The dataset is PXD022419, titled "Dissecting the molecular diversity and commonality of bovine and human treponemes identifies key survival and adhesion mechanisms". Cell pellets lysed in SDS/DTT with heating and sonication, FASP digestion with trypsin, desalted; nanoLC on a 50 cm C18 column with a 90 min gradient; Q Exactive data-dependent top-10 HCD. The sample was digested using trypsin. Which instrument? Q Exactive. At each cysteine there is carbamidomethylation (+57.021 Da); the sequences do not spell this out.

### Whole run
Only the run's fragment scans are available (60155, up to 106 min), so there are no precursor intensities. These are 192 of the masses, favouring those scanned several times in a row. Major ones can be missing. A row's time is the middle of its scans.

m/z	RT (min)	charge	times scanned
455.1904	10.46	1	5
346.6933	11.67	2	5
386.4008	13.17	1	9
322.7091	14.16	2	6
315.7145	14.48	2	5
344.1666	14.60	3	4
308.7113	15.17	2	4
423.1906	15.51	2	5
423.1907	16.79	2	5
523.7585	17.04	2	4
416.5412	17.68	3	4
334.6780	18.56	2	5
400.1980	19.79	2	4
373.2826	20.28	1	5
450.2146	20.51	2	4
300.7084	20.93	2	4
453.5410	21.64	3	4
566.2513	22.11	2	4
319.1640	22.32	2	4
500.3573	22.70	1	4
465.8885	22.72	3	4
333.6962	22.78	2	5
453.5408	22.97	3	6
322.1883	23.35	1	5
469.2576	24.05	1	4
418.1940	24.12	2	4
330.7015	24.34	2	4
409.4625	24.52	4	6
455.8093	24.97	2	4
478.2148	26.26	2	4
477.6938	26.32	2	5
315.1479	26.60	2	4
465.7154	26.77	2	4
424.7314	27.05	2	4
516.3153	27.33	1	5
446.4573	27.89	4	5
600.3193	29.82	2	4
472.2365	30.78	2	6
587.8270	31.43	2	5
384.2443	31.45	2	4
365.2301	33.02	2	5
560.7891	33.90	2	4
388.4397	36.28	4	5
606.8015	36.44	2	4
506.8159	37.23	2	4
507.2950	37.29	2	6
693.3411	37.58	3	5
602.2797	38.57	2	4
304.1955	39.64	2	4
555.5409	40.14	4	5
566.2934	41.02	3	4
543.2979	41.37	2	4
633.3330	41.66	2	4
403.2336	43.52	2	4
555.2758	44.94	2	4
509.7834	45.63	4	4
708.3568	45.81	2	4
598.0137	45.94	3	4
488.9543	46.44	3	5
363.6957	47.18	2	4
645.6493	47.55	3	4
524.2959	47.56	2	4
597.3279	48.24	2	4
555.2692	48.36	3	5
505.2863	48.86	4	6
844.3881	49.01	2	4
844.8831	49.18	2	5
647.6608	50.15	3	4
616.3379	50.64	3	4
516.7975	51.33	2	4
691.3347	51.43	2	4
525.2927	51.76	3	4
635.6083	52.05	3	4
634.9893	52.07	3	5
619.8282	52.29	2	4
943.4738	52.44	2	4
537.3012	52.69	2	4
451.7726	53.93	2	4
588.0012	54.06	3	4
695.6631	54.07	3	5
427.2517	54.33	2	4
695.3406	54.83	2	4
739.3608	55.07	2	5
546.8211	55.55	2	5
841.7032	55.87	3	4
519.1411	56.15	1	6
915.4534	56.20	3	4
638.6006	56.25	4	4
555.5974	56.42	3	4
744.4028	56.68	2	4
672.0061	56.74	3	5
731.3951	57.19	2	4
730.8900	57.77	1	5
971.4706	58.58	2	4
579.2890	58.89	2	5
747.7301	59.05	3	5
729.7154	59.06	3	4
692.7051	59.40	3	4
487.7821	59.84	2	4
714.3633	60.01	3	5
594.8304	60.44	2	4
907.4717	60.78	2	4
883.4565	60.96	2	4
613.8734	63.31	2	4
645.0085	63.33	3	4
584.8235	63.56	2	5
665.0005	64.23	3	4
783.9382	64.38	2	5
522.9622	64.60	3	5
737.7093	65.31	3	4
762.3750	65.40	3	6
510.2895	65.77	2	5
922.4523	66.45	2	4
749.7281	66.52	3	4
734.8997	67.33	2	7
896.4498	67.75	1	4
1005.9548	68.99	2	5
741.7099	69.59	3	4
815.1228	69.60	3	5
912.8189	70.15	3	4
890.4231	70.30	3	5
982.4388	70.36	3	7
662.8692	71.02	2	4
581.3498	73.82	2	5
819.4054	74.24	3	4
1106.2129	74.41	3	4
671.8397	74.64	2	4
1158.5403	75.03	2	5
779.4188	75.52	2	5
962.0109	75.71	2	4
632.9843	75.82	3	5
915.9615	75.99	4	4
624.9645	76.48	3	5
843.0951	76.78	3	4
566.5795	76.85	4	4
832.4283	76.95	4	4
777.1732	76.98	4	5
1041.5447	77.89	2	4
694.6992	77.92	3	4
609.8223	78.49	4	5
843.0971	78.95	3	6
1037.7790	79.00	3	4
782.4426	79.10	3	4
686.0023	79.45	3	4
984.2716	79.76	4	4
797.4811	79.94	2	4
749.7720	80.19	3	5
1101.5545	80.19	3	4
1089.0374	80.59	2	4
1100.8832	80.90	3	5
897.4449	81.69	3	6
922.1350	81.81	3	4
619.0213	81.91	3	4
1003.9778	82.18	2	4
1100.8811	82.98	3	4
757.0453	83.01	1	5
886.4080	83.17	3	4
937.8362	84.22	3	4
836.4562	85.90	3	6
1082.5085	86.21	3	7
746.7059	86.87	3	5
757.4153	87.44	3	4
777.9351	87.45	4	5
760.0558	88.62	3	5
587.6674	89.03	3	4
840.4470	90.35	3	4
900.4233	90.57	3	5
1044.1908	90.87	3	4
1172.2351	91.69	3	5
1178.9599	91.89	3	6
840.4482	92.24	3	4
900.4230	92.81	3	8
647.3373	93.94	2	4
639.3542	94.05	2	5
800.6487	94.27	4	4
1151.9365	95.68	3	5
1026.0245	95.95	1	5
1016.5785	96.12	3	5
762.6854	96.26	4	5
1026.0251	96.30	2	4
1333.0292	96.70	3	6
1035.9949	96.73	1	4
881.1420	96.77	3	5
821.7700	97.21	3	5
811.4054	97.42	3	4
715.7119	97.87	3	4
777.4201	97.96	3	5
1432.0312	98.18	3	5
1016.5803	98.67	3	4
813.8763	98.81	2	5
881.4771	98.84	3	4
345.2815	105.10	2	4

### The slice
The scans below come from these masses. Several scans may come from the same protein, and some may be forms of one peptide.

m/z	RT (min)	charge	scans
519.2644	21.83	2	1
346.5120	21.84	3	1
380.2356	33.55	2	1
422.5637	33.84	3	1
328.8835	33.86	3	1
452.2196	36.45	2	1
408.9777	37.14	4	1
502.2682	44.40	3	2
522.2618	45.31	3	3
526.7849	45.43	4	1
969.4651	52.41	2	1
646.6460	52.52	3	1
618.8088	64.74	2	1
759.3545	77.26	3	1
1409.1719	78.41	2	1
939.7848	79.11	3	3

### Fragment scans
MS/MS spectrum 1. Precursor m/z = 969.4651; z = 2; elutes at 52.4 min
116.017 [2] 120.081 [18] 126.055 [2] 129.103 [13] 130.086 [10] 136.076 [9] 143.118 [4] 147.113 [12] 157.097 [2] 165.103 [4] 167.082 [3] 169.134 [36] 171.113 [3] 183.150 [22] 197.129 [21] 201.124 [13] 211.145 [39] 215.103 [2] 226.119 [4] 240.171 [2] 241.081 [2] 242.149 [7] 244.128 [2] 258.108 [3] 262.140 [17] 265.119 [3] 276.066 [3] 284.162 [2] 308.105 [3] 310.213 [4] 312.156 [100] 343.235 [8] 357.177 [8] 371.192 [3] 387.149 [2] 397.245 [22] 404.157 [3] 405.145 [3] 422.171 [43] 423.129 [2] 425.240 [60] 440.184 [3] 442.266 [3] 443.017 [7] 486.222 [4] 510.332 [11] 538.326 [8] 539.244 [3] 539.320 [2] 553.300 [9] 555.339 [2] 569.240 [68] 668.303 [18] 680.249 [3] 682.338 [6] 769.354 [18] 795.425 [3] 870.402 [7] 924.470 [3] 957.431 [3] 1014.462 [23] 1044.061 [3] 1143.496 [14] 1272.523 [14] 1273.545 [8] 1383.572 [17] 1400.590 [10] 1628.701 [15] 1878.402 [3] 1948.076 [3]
Candidates, best first:
* IPVDIQEEGSTTVFCDK - almost certain
Interpreted peaks: 120.081 -> Imm-F, 129.103 -> y1-H2O, 130.086 -> y1-NH3, 147.113 -> y1, 169.134 -> internal PV-CO, 183.150 -> a2, 197.129 -> internal PV, 201.124 -> internal TV, 211.145 -> b2, 215.103 -> internal VD, 242.149 -> internal IQ, 244.128 -> y2-H2O, 258.108 -> internal QE, 262.140 -> y2, 276.066 -> internal CD, 308.105 -> internal FC, 310.213 -> b3, 312.156 -> internal PVD, 357.177 -> internal DIQ, 371.192 -> internal IQE, 387.149 -> internal QEE, 397.245 -> a4, 404.157 -> y3-H2O, 405.145 -> y3-NH3, 422.171 -> y3, 425.240 -> b4, 486.222 -> internal DIQE, 510.332 -> a5, 538.326 -> b5, 553.300 -> internal PVDIQ, 569.240 -> y4, 668.303 -> y5, 682.338 -> internal PVDIQE, 769.354 -> y6, 795.425 -> b7, 870.402 -> y7, 924.470 -> b8, 957.431 -> y8, 1014.462 -> y9, 1143.496 -> y10, 1272.523 -> y11, 1383.572 -> y12-NH3, 1400.590 -> y12, 1628.701 -> y14

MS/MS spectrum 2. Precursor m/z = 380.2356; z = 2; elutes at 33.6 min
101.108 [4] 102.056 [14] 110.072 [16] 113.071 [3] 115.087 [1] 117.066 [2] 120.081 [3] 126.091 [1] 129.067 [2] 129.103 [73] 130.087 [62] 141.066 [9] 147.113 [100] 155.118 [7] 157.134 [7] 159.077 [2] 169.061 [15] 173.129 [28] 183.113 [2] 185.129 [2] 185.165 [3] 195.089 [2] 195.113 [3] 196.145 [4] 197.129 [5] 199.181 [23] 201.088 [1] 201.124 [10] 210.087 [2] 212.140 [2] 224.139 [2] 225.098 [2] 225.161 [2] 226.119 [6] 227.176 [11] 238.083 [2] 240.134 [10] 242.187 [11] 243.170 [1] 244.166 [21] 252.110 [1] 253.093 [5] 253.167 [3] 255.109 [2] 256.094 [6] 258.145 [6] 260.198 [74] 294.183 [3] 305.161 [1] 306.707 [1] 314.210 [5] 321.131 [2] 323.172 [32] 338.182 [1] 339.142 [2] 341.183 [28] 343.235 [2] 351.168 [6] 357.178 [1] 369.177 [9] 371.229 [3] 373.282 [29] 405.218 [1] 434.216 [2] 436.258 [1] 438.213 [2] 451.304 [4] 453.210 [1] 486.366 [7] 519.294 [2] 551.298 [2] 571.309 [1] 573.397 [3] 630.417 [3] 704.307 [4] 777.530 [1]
Candidates, best first:
* EGSLILK - highly likely
Interpreted peaks: 101.108 -> Imm-K, 102.056 -> a1, 129.103 -> y1-H2O, 130.087 -> y1-NH3, 147.113 -> y1, 159.077 -> a2, 169.061 -> b2-H2O, 173.129 -> internal SL-CO, 183.113 -> internal SL-H2O, 199.181 -> internal LI-CO, 201.124 -> internal SL, 227.176 -> internal LI, 240.134 -> internal GSL-H2O, 242.187 -> y2-H2O, 243.170 -> y2-NH3, 256.094 -> b3-H2O, 258.145 -> internal GSL, 260.198 -> y2, 306.707 -> y6-H2O²⁺, 314.210 -> internal SLI, 369.177 -> b4-H2O, 371.229 -> prec-H2O²⁺, 373.282 -> y3, 486.366 -> y4, 573.397 -> y5, 630.417 -> y6

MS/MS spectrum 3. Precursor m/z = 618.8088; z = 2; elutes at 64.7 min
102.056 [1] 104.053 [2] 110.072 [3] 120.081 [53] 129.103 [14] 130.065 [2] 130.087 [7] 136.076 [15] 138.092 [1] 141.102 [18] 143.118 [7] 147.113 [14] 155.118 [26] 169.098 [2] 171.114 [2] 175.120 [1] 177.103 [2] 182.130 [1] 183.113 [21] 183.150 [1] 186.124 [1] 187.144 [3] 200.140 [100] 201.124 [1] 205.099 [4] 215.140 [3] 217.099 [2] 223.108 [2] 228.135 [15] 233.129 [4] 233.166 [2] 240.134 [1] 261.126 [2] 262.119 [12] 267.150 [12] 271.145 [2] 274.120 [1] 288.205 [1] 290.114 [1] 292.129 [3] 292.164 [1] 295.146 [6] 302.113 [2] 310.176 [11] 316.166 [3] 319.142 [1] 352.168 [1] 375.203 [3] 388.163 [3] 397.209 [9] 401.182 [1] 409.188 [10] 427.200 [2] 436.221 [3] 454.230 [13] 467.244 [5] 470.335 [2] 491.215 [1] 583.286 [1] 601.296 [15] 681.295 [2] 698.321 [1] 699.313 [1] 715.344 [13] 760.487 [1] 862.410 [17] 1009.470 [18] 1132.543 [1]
Candidates, best first:
* NIFFNFGSYK - almost certain
Interpreted peaks: 120.081 -> Imm-F, 129.103 -> y1-H2O, 130.087 -> y1-NH3, 136.076 -> Imm-Y, 147.113 -> y1, 177.103 -> internal FG-CO, 200.140 -> a2, 205.099 -> internal FG, 228.135 -> b2, 262.119 -> internal FN, 267.150 -> internal FF-CO, 274.120 -> internal FGS-H2O, 292.129 -> internal FGS, 292.164 -> y2-H2O, 295.146 -> internal FF, 310.176 -> y2, 319.142 -> internal NFG, 375.203 -> b3, 397.209 -> y3, 409.188 -> internal FFN, 436.221 -> y4-H2O, 454.230 -> y4, 583.286 -> y5-H2O, 601.296 -> y5, 698.321 -> y6-NH3, 715.344 -> y6, 862.410 -> y7, 1009.470 -> y8

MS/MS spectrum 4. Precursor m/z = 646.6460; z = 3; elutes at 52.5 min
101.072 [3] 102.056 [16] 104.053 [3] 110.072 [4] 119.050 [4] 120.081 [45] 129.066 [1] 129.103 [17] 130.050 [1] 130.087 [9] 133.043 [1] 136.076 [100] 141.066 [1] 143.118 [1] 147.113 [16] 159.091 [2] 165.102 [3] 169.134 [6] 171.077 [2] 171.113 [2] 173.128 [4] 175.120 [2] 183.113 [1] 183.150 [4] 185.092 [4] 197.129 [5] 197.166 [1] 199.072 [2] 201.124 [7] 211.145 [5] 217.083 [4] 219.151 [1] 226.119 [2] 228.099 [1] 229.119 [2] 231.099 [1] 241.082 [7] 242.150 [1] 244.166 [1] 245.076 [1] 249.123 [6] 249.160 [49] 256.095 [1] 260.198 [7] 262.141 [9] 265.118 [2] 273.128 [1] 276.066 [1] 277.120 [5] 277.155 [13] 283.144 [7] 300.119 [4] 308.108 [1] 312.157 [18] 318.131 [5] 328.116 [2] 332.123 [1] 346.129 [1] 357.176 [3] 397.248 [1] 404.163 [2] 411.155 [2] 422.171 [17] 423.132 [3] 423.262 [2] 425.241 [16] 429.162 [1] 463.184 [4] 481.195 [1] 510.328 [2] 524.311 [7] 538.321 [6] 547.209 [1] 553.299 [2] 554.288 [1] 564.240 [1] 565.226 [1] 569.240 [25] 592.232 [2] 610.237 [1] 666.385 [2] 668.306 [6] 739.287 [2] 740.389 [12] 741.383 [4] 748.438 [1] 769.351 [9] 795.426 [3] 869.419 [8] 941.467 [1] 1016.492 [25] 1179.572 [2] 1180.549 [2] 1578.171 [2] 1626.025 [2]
Same neutral mass as scan 1, at another charge and at about the same time. The peaks in common include scan 1's b5, b7, y1, y2, y3, y4, y5 and y6.
Candidates, best first:
* IPVDIQEEGSTTVFCDK - almost certain
Interpreted peaks: 101.072 -> Imm-Q, 102.056 -> Imm-E, 120.081 -> Imm-F, 129.103 -> y1-H2O, 130.087 -> y1-NH3, 133.043 -> Imm-C(cam), 147.113 -> y1, 183.150 -> a2, 211.145 -> b2, 262.141 -> y2, 312.157 -> internal PVD, 357.176 -> internal DIQ, 397.248 -> a4, 404.163 -> y3-H2O, 422.171 -> y3, 423.132 -> internal FCD, 425.241 -> b4, 510.328 -> a5, 538.321 -> b5, 553.299 -> internal PVDIQ, 569.240 -> y4, 666.385 -> b6, 668.306 -> y5, 769.351 -> y6, 795.426 -> b7
Further peaks fit a co-eluting peptide: LYFESETYLK, 2+, precursor 646.83. Ions: 260.198 -> y2, 277.155 -> b2, 423.262 -> y3, 524.311 -> y4, 740.389 -> y6, 1016.492 -> y8

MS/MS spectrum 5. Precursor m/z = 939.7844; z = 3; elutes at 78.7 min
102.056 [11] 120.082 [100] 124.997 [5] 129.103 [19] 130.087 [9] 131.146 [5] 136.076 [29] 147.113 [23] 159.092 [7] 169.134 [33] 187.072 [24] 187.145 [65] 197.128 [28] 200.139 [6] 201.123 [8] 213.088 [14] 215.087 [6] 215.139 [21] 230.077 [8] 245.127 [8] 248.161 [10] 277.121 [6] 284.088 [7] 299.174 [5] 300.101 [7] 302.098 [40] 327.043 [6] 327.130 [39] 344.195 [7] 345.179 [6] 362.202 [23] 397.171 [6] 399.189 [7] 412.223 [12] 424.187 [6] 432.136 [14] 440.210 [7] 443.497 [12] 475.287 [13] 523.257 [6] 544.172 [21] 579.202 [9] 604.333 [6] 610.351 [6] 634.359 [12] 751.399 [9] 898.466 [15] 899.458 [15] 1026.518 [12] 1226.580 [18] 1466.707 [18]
Candidates, best first:
* TISDNDFPVFSEPDNIQFFEINTK - highly likely
Interpreted peaks: 102.056 -> Imm-E, 120.082 -> Imm-F, 129.103 -> y1-H2O, 130.087 -> y1-NH3, 147.113 -> y1, 187.145 -> a2, 197.128 -> b2-H2O, 201.123 -> internal IS, 213.088 -> internal PD, 215.139 -> b2, 230.077 -> internal DN, 245.127 -> internal FP, 248.161 -> y2, 277.121 -> internal FE, 327.130 -> internal PDN, 344.195 -> y3-H2O, 345.179 -> y3-NH3, 362.202 -> y3, 399.189 -> b4-H2O, 424.187 -> internal FFE, 432.136 -> internal SDND, 475.287 -> y4, 604.333 -> y5, 751.399 -> y6, 898.466 -> y7, 1026.518 -> y8

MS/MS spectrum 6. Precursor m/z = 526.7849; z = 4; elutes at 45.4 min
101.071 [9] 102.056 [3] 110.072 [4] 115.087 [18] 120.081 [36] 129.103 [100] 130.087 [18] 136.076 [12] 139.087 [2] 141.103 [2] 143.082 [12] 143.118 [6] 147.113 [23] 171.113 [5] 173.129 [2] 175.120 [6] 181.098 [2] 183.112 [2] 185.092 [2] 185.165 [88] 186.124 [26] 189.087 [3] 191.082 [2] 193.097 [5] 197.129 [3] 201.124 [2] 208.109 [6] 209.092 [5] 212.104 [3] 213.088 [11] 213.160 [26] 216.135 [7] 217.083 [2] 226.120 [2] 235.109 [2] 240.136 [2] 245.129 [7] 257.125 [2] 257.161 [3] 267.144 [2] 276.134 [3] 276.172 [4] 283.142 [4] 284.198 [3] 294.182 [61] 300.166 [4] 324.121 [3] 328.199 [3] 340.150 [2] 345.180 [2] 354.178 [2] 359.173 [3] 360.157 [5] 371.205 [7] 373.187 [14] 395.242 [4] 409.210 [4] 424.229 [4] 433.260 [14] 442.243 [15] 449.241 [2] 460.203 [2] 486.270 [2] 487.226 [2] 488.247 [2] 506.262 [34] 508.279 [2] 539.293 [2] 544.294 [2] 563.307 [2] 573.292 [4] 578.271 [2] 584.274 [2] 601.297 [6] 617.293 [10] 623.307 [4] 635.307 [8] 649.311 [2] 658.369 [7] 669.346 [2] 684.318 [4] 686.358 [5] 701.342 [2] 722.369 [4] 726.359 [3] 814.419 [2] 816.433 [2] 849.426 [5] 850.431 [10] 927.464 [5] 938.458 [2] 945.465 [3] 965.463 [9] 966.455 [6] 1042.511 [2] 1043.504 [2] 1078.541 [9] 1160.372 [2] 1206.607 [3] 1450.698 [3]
Candidates, best first:
* LVAAGKNPFQLDSKEPDFK - almost certain
Interpreted peaks: 101.071 -> Imm-Q, 102.056 -> Imm-E, 115.087 -> internal AA-CO, 120.081 -> Imm-F, 129.103 -> y1-H2O, 130.087 -> y1-NH3, 143.082 -> internal AA, 143.118 -> internal VA-CO, 147.113 -> y1, 171.113 -> internal VA, 185.092 -> internal PD-CO, 185.165 -> a2, 186.124 -> internal GK, 212.104 -> internal NP, 213.088 -> internal PD, 213.160 -> b2, 216.135 -> internal SK, 245.129 -> internal PF, 257.161 -> internal AGK, 276.134 -> internal FQ, 276.172 -> y2-H2O, 284.198 -> b3, 294.182 -> y2, 300.166 -> internal GKN, 328.199 -> internal AAGK, 345.180 -> internal SKE, 359.173 -> internal NPF, 360.157 -> internal PDF, 371.205 -> internal AGKN, 373.187 -> internal PFQ, 409.210 -> y3, 460.203 -> internal DSKE, 486.270 -> internal PFQL, 488.247 -> y4-H2O, 506.262 -> y4, 601.297 -> internal PFQLD, 617.293 -> y5-H2O, 635.307 -> y5, 850.431 -> y7, 965.463 -> y8, 1078.541 -> y9, 1206.607 -> y10

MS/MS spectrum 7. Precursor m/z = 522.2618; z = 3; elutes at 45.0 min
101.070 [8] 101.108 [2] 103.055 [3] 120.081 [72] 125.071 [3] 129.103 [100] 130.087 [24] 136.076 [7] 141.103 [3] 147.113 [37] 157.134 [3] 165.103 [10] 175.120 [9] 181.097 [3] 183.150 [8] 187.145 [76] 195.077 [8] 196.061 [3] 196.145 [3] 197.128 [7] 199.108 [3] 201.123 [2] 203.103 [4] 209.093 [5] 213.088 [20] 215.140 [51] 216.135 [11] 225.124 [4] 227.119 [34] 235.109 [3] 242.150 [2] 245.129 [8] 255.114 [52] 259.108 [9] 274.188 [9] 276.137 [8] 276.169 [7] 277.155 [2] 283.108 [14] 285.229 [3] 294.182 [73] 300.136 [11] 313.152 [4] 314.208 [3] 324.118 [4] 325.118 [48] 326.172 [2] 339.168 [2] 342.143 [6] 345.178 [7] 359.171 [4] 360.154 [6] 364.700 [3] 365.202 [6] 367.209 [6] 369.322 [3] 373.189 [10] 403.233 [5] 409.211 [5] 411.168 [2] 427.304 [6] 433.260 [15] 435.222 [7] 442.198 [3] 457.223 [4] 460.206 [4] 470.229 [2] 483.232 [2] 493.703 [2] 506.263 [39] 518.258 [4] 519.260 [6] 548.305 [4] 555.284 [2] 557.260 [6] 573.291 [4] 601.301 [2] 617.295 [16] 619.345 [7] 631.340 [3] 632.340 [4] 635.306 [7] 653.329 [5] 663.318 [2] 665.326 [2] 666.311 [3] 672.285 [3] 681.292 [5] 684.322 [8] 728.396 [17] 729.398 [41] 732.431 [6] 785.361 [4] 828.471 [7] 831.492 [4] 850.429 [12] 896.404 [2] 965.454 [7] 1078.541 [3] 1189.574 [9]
Against scan 6, this peptide measures about 539.35 Da lighter. Shared peaks include scan 6's y1, y2, y3, y4, y5, y7, y8 and y9.
Candidates, best first:
* NPFQLDSKEPDFK - almost certain
Interpreted peaks: 101.070 -> Imm-Q, 101.108 -> Imm-K, 120.081 -> Imm-F, 129.103 -> y1-H2O, 130.087 -> y1-NH3, 147.113 -> y1, 195.077 -> b2-NH3, 276.169 -> y2-H2O, 277.155 -> y2-NH3, 294.182 -> y2, 342.143 -> b3-NH3, 345.178 -> internal SKE, 359.171 -> b3, 360.154 -> internal PDF, 373.189 -> internal PFQ, 409.211 -> y3, 457.223 -> b8-NH3²⁺, 460.206 -> internal DSKE, 470.229 -> internal KEPD, 483.232 -> y8²⁺, 506.263 -> y4, 601.301 -> internal PFQLD, 617.295 -> y5-H2O, 635.306 -> y5, 850.429 -> y7, 965.454 -> y8, 1078.541 -> y9, 1189.574 -> y10-NH3

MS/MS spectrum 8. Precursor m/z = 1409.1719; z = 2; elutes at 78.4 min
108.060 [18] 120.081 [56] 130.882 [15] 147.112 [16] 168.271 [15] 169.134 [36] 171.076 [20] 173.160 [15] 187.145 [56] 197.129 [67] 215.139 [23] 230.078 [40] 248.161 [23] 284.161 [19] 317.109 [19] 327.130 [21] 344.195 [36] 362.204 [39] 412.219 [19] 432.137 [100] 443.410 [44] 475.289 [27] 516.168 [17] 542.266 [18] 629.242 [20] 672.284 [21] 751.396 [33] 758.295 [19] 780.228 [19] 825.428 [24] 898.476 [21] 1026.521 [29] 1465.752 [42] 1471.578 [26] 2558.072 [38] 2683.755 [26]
The same neutral mass as scan 5, in a different charge state and at about the same time. Shared peaks include that scan's b2, y1, y2, y3, y4, y6, y7 and y8.
Candidates, best first:
* TISDNDFPVFSEPDNIQFFEINTK - highly likely
Interpreted peaks: 120.081 -> Imm-F, 147.112 -> y1, 187.145 -> a2, 197.129 -> b2-H2O, 215.139 -> b2, 230.078 -> internal DN, 248.161 -> y2, 284.161 -> b3-H2O, 317.109 -> internal SDN, 327.130 -> internal PDN, 344.195 -> y3-H2O, 362.204 -> y3, 432.137 -> internal SDND, 475.289 -> y4, 629.242 -> b6-NH3, 751.396 -> y6, 898.476 -> y7, 1026.521 -> y8, 1465.752 -> y12

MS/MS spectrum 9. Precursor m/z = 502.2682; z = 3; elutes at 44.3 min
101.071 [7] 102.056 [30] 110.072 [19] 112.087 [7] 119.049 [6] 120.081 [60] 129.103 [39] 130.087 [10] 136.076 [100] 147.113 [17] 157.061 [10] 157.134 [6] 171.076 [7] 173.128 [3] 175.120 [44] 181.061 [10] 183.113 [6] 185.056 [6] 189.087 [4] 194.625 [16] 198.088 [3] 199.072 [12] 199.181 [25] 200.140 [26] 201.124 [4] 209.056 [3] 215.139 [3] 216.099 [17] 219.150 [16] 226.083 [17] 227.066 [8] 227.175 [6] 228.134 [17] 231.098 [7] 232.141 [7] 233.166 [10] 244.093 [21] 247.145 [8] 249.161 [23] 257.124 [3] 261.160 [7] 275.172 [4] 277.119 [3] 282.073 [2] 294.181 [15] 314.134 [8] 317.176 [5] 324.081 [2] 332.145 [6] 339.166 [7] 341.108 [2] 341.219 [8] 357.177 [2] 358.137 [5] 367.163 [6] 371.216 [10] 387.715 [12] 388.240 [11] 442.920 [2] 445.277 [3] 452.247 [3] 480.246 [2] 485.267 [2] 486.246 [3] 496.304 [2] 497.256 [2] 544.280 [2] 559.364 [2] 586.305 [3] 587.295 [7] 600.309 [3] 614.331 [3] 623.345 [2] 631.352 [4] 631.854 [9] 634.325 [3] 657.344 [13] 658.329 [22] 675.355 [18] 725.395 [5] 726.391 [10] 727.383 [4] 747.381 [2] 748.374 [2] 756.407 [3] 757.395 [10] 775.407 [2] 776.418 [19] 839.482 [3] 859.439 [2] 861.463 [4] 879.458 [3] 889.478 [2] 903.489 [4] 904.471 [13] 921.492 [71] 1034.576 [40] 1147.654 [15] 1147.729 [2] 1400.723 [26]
Candidates, best first:
* NENLIFVATDGRR - almost certain
Interpreted peaks: 102.056 -> Imm-E, 112.087 -> Imm-R-NH3, 120.081 -> Imm-F, 175.120 -> y1, 194.625 -> y3²⁺, 199.181 -> internal LI-CO, 200.140 -> internal NL-CO, 216.099 -> a2, 219.150 -> internal FV-CO, 226.083 -> b2-H2O, 227.066 -> b2-NH3, 227.175 -> internal LI, 228.134 -> internal NL, 233.166 -> internal IF-CO, 244.093 -> b2, 247.145 -> internal FV, 261.160 -> internal IF, 339.166 -> internal ENL-H2O, 341.108 -> b3-NH3, 341.219 -> internal NLI, 357.177 -> internal ENL, 358.137 -> b3, 371.216 -> y3-NH3, 387.715 -> y7²⁺, 388.240 -> y3, 452.247 -> y8-H2O²⁺, 486.246 -> y4-NH3, 586.305 -> y5-H2O, 587.295 -> y5-NH3, 631.352 -> y11²⁺, 657.344 -> y6-H2O, 658.329 -> y6-NH3, 675.355 -> y6, 756.407 -> y7-H2O, 757.395 -> y7-NH3, 903.489 -> y8-H2O, 904.471 -> y8-NH3, 921.492 -> y8, 1034.576 -> y9, 1147.654 -> y10

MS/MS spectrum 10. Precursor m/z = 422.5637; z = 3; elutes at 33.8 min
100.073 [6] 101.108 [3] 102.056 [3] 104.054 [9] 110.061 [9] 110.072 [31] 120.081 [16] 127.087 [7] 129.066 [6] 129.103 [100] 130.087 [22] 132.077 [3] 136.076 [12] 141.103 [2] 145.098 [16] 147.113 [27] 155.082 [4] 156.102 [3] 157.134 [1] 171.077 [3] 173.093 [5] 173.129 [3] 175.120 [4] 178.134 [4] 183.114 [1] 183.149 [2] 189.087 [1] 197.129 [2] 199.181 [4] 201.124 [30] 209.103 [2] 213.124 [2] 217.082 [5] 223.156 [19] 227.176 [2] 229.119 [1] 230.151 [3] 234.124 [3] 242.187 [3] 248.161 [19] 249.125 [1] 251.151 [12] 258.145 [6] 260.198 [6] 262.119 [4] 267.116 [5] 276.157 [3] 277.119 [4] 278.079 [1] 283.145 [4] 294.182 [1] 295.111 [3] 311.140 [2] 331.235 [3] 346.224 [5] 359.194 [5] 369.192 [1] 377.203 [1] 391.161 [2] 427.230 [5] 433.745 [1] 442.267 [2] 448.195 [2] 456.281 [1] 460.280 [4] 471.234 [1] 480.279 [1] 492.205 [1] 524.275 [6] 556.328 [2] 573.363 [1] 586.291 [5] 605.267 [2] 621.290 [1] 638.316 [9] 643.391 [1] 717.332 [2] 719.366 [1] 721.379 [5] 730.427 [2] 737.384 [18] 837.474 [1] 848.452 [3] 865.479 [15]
Candidates, best first:
* ATDIKVNFETK - almost certain
Interpreted peaks: 101.108 -> Imm-K, 102.056 -> Imm-E, 120.081 -> Imm-F, 129.103 -> y1-H2O, 130.087 -> y1-NH3, 145.098 -> a2, 147.113 -> y1, 155.082 -> b2-H2O, 173.093 -> b2, 230.151 -> y2-H2O, 248.161 -> y2, 359.194 -> y3-H2O, 369.192 -> y6²⁺, 377.203 -> y3, 391.161 -> internal NFE, 456.281 -> internal DIKV, 524.275 -> y4, 621.290 -> y5-NH3, 638.316 -> y5, 737.384 -> y6, 848.452 -> y7-NH3, 865.479 -> y7

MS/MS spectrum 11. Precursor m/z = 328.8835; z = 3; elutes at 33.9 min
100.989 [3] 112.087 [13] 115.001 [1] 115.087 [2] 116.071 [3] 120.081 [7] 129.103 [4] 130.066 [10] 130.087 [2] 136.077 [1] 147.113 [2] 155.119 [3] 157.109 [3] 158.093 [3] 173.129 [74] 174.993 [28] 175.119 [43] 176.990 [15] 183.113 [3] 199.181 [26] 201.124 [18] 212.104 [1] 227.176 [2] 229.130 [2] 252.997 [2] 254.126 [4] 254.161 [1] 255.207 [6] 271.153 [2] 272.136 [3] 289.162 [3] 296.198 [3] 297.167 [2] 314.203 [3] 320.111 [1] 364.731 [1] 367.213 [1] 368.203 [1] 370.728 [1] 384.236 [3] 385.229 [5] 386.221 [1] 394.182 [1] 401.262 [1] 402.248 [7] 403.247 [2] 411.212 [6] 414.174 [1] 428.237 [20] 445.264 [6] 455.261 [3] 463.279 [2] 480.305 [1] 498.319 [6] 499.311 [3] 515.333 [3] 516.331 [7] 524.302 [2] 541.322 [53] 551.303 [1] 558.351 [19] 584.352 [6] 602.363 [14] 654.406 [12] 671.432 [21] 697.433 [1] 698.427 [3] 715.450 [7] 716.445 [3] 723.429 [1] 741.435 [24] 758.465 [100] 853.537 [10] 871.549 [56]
Candidates, best first:
* ILSIINRR - almost certain
Interpreted peaks: 112.087 -> Imm-R-NH3, 157.109 -> y1-H2O, 158.093 -> y1-NH3, 173.129 -> internal LS-CO, 175.119 -> y1, 183.113 -> internal LS-H2O, 199.181 -> a2, 201.124 -> internal LS, 227.176 -> b2, 271.153 -> internal NR, 296.198 -> b3-H2O, 370.728 -> y6-H2O²⁺, 384.236 -> internal INR, 428.237 -> y3-NH3, 445.264 -> y3, 541.322 -> y4-NH3, 558.351 -> y4, 671.432 -> y5, 741.435 -> y6-NH3, 758.465 -> y6, 853.537 -> y7-H2O, 871.549 -> y7

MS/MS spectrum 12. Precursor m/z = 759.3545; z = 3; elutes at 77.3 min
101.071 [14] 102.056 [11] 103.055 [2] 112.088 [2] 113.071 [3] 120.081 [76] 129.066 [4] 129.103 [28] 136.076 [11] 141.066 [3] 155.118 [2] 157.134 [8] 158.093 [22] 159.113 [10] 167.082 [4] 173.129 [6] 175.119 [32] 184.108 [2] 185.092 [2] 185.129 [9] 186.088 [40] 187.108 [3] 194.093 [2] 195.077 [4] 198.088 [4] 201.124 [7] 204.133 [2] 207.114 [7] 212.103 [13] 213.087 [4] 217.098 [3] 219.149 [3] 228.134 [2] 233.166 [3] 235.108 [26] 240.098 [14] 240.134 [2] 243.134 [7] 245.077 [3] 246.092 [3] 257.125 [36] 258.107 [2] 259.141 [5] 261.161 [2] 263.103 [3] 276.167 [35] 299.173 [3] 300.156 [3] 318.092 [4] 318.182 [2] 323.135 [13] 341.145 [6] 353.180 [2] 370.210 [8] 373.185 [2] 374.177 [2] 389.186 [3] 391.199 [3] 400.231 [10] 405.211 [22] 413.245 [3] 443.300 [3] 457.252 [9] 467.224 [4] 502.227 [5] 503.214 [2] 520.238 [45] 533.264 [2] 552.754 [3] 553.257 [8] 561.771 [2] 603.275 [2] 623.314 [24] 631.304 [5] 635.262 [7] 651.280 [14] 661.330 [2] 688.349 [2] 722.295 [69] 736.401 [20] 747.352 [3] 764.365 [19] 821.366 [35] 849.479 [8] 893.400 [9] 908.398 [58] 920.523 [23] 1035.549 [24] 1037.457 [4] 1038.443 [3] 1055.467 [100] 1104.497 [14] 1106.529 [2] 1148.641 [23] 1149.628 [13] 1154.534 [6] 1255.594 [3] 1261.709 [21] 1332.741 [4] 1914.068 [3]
Candidates, best first:
* DFKEMIEQTVFSVSDDETR - almost certain
Interpreted peaks: 101.071 -> Imm-Q, 102.056 -> Imm-E, 112.088 -> Imm-R-NH3, 120.081 -> Imm-F, 158.093 -> y1-NH3, 159.113 -> internal SV-CO, 173.129 -> internal TV-CO, 175.119 -> y1, 187.108 -> internal SV, 201.124 -> internal TV, 235.108 -> a2, 243.134 -> internal IE, 245.077 -> internal DE, 259.141 -> y2-NH3, 263.103 -> b2, 276.167 -> y2, 318.092 -> internal SDD, 373.185 -> b3-H2O, 374.177 -> b3-NH3, 389.186 -> internal KEM, 391.199 -> b3, 405.211 -> y3, 502.227 -> b4-H2O, 503.214 -> b4-NH3, 520.238 -> b4, 552.754 -> b9-H2O²⁺, 635.262 -> y5, 651.280 -> b5, 722.295 -> y6, 764.365 -> b6, 821.366 -> y7, 893.400 -> b7, 908.398 -> y8, 1037.457 -> y9-H2O, 1038.443 -> y9-NH3, 1055.467 -> y9, 1104.497 -> b9-H2O, 1154.534 -> y10, 1255.594 -> y11
Further peaks fit a co-eluting peptide: NAALLDALIGVYER, 2+, precursor 759.42. Ions: 186.088 -> b2, 257.125 -> b3, 370.210 -> b4, 467.224 -> y3, 623.314 -> y5, 736.401 -> y6, 920.523 -> y8, 1035.549 -> y9, 1148.641 -> y10

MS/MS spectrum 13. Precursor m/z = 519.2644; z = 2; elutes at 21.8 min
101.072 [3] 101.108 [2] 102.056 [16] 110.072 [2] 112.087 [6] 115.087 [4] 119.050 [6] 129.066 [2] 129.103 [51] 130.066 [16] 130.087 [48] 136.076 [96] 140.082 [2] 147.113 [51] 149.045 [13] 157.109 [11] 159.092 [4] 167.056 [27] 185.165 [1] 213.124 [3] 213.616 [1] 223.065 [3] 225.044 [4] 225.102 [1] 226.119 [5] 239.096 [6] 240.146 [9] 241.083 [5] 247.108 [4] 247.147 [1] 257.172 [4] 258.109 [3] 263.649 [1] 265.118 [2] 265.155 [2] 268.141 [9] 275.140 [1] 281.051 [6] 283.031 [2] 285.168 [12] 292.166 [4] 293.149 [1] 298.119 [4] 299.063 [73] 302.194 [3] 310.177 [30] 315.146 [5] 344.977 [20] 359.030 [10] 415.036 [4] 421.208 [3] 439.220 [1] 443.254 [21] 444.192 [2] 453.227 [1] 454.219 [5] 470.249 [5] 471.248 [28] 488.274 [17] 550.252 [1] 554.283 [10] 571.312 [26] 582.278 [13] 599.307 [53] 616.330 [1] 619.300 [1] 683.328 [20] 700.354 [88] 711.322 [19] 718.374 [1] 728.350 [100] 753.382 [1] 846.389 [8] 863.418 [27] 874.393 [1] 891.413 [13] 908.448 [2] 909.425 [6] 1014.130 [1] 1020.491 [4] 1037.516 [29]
Candidates, best first:
* RQWQEYK - almost certain
Interpreted peaks: 101.072 -> Imm-Q, 101.108 -> Imm-K, 102.056 -> Imm-E, 112.087 -> Imm-R-NH3, 129.103 -> y1-H2O, 130.087 -> y1-NH3, 136.076 -> Imm-Y, 147.113 -> y1, 159.092 -> Imm-W, 257.172 -> a2, 258.109 -> internal QE, 268.141 -> b2-NH3, 275.140 -> y4-H2O²⁺, 285.168 -> b2, 292.166 -> y2-H2O, 293.149 -> y2-NH3, 310.177 -> y2, 315.146 -> internal QW, 421.208 -> y3-H2O, 439.220 -> y3, 443.254 -> a3, 444.192 -> internal WQE, 454.219 -> b3-NH3, 471.248 -> b3, 550.252 -> y4-NH3, 571.312 -> a4, 582.278 -> b4-NH3, 599.307 -> b4, 700.354 -> a5, 711.322 -> b5-NH3, 728.350 -> b5, 863.418 -> a6, 874.393 -> b6-NH3, 891.413 -> b6, 1037.516 -> prec

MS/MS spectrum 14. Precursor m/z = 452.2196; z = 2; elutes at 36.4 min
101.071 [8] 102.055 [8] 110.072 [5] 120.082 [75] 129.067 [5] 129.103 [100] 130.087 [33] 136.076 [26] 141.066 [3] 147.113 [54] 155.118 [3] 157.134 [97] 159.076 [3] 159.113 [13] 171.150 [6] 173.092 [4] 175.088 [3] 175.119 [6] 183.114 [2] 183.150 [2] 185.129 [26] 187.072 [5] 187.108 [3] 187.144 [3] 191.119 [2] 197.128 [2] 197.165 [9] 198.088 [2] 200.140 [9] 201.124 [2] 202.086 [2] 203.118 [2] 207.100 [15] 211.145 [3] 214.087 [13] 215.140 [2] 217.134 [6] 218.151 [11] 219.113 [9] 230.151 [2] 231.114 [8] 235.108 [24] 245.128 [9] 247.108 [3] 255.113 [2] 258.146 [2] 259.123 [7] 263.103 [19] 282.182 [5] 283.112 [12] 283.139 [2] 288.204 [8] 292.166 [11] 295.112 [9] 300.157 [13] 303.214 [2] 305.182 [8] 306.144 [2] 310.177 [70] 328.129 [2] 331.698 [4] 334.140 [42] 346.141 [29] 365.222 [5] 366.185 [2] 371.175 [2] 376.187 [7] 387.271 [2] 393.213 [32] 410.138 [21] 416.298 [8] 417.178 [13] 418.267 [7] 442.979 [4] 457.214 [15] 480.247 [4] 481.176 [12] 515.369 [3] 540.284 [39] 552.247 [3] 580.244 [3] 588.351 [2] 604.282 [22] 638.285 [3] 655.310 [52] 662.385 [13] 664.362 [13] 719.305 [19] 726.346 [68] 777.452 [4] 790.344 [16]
Candidates, best first:
* LADFM(ox)YK - almost certain
Interpreted peaks: 120.082 -> Imm-F, 129.103 -> y1-H2O, 130.087 -> y1-NH3, 136.076 -> Imm-Y, 147.113 -> y1, 157.134 -> a2, 185.129 -> b2, 292.166 -> y2-H2O, 300.157 -> b3, 310.177 -> y2, 334.140 -> internal ADF, 393.213 -> y3-CH4SO, 410.138 -> internal DFM(ox), 457.214 -> y3, 481.176 -> internal ADFM(ox), 540.284 -> y4-CH4SO, 604.282 -> y4, 655.310 -> y5-CH4SO, 719.305 -> y5, 726.346 -> y6-CH4SO, 790.344 -> y6

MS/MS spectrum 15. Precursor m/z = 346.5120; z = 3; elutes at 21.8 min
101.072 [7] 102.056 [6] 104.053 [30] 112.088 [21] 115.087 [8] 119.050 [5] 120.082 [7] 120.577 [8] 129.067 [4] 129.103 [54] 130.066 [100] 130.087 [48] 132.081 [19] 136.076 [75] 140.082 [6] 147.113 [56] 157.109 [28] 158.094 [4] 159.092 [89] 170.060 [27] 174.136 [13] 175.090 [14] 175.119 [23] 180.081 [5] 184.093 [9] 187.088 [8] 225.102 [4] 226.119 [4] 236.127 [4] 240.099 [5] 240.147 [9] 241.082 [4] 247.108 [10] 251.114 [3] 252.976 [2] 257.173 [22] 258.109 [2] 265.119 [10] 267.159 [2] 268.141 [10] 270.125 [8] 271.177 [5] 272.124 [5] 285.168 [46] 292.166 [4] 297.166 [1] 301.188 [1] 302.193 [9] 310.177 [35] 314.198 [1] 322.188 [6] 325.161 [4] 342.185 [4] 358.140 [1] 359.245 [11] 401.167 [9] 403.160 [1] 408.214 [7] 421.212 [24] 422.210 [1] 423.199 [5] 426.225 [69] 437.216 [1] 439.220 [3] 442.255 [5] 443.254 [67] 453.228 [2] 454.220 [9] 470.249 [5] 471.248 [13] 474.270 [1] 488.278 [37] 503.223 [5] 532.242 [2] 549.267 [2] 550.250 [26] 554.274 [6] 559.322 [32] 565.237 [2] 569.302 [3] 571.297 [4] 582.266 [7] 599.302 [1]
Same neutral mass as scan 13, at another charge and at about the same time. The peaks in common include that scan's b2, b3, b4, y1, y2 and y3.
Candidates, best first:
* RQWQEYK - almost certain
Interpreted peaks: 101.072 -> Imm-Q, 102.056 -> Imm-E, 112.088 -> Imm-R-NH3, 129.103 -> y1-H2O, 130.087 -> y1-NH3, 136.076 -> Imm-Y, 147.113 -> y1, 159.092 -> Imm-W, 236.127 -> b3²⁺, 240.099 -> internal QE-H2O, 257.173 -> a2, 258.109 -> internal QE, 267.159 -> b2-H2O, 268.141 -> b2-NH3, 285.168 -> b2, 292.166 -> y2-H2O, 310.177 -> y2, 421.212 -> y3-H2O, 439.220 -> y3, 443.254 -> a3, 454.220 -> b3-NH3, 471.248 -> b3, 549.267 -> y4-H2O, 550.250 -> y4-NH3, 599.302 -> b4

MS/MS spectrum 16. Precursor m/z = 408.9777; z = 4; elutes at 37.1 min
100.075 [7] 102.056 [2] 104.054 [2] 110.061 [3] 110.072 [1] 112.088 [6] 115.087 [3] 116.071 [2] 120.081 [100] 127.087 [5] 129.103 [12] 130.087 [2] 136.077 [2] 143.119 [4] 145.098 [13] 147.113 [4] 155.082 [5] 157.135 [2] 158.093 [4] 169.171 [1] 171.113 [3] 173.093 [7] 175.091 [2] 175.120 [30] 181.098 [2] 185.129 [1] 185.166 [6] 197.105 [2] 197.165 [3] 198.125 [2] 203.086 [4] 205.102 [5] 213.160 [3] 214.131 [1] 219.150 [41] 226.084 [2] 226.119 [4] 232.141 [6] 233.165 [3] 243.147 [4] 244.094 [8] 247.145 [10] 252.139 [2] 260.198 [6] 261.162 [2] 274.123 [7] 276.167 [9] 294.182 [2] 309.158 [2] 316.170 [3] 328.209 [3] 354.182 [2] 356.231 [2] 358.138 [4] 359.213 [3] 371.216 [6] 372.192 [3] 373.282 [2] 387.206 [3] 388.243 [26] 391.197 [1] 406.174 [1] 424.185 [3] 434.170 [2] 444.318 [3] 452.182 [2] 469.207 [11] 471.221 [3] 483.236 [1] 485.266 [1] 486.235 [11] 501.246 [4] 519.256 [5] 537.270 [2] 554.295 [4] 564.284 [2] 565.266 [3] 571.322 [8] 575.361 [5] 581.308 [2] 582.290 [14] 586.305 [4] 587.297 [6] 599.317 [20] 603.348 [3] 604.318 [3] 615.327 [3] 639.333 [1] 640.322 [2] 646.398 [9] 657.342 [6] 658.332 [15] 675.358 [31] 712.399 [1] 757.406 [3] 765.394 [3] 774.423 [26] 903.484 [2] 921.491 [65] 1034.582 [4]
Relative to scan 9, the neutral mass is about 128.10 Da heavier. Shared peaks include scan 9's y1, y3, y6, y8 and y9. Shifted by that mass: that scan's b2 to 372.192 (b3 here), b3 to 486.235 (b4 here).
Candidates, best first:
* KNENLIFVATDGRR - almost certain
Interpreted peaks: 102.056 -> Imm-E, 112.088 -> Imm-R-NH3, 120.081 -> Imm-F, 130.087 -> y3³⁺, 143.119 -> internal VA-CO, 158.093 -> y1-NH3, 171.113 -> internal VA, 175.120 -> y1, 214.131 -> internal GR, 219.150 -> internal FV-CO, 226.084 -> internal NE-H2O, 226.119 -> b2-NH3, 233.165 -> internal IF-CO, 243.147 -> b2, 244.094 -> internal NE, 247.145 -> internal FV, 252.139 -> y4²⁺, 261.162 -> internal IF, 354.182 -> b3-H2O, 358.138 -> internal NEN, 371.216 -> y3-NH3, 372.192 -> b3, 388.243 -> y3, 469.207 -> b4-NH3, 471.221 -> internal NENL, 485.266 -> y4-H2O, 486.235 -> b4, 571.322 -> a5, 581.308 -> b5-H2O, 582.290 -> b5-NH3, 586.305 -> y5-H2O, 587.297 -> y5-NH3, 599.317 -> b5, 604.318 -> y5, 657.342 -> y6-H2O, 658.332 -> y6-NH3, 675.358 -> y6, 712.399 -> b6, 757.406 -> y7-NH3, 774.423 -> y7, 903.484 -> y8-H2O, 921.491 -> y8, 1034.582 -> y9
Further peaks fit a co-eluting peptide: ATAMAILK, 2+, precursor 409.75. Ions: 147.113 -> y1, 173.093 -> b2, 260.198 -> y2, 373.282 -> y3, 444.318 -> y4, 575.361 -> y5, 646.398 -> y6

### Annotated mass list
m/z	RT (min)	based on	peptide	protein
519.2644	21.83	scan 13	RQWQEYK	nifJ
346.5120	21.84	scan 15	RQWQEYK	nifJ
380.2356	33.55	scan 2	EGSLILK	dnaN
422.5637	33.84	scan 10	ATDIKVNFETK	dnaN
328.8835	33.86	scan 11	ILSIINRR	dnaN
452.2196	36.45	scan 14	LADFM(ox)YK	nifJ
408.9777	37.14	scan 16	KNENLIFVATDGRR	dnaN
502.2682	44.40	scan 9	NENLIFVATDGRR	dnaN
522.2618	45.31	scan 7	NPFQLDSKEPDFK	nifJ
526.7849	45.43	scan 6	LVAAGKNPFQLDSKEPDFK	nifJ
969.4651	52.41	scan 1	IPVDIQEEGSTTVFCDK	dnaN
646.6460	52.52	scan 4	IPVDIQEEGSTTVFCDK	dnaN
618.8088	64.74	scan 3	NIFFNFGSYK	dnaN
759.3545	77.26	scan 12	DFKEMIEQTVFSVSDDETR	dnaN
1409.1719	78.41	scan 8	TISDNDFPVFSEPDNIQFFEINTK	dnaN
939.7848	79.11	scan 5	TISDNDFPVFSEPDNIQFFEINTK	dnaN

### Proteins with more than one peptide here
- Scans 1, 2, 3, 4, 5, 8, 9, 10, 11, 12 and 16: 9 peptides of Beta sliding clamp (dnaN, A0A0B7GV75, Treponema phagedenis). These scans cover residues 39-73, 110-152, 163-176, 200-207 and 222-231 of its 367 residues.
- Scans 6, 7, 13, 14 and 15: 4 peptides of Pyruvate:ferredoxin (Flavodoxin) oxidoreductase (nifJ, A0AAE6IT83, Treponema phagedenis). These scans cover residues 1118-1143 and 1171-1177 of its 1184 residues.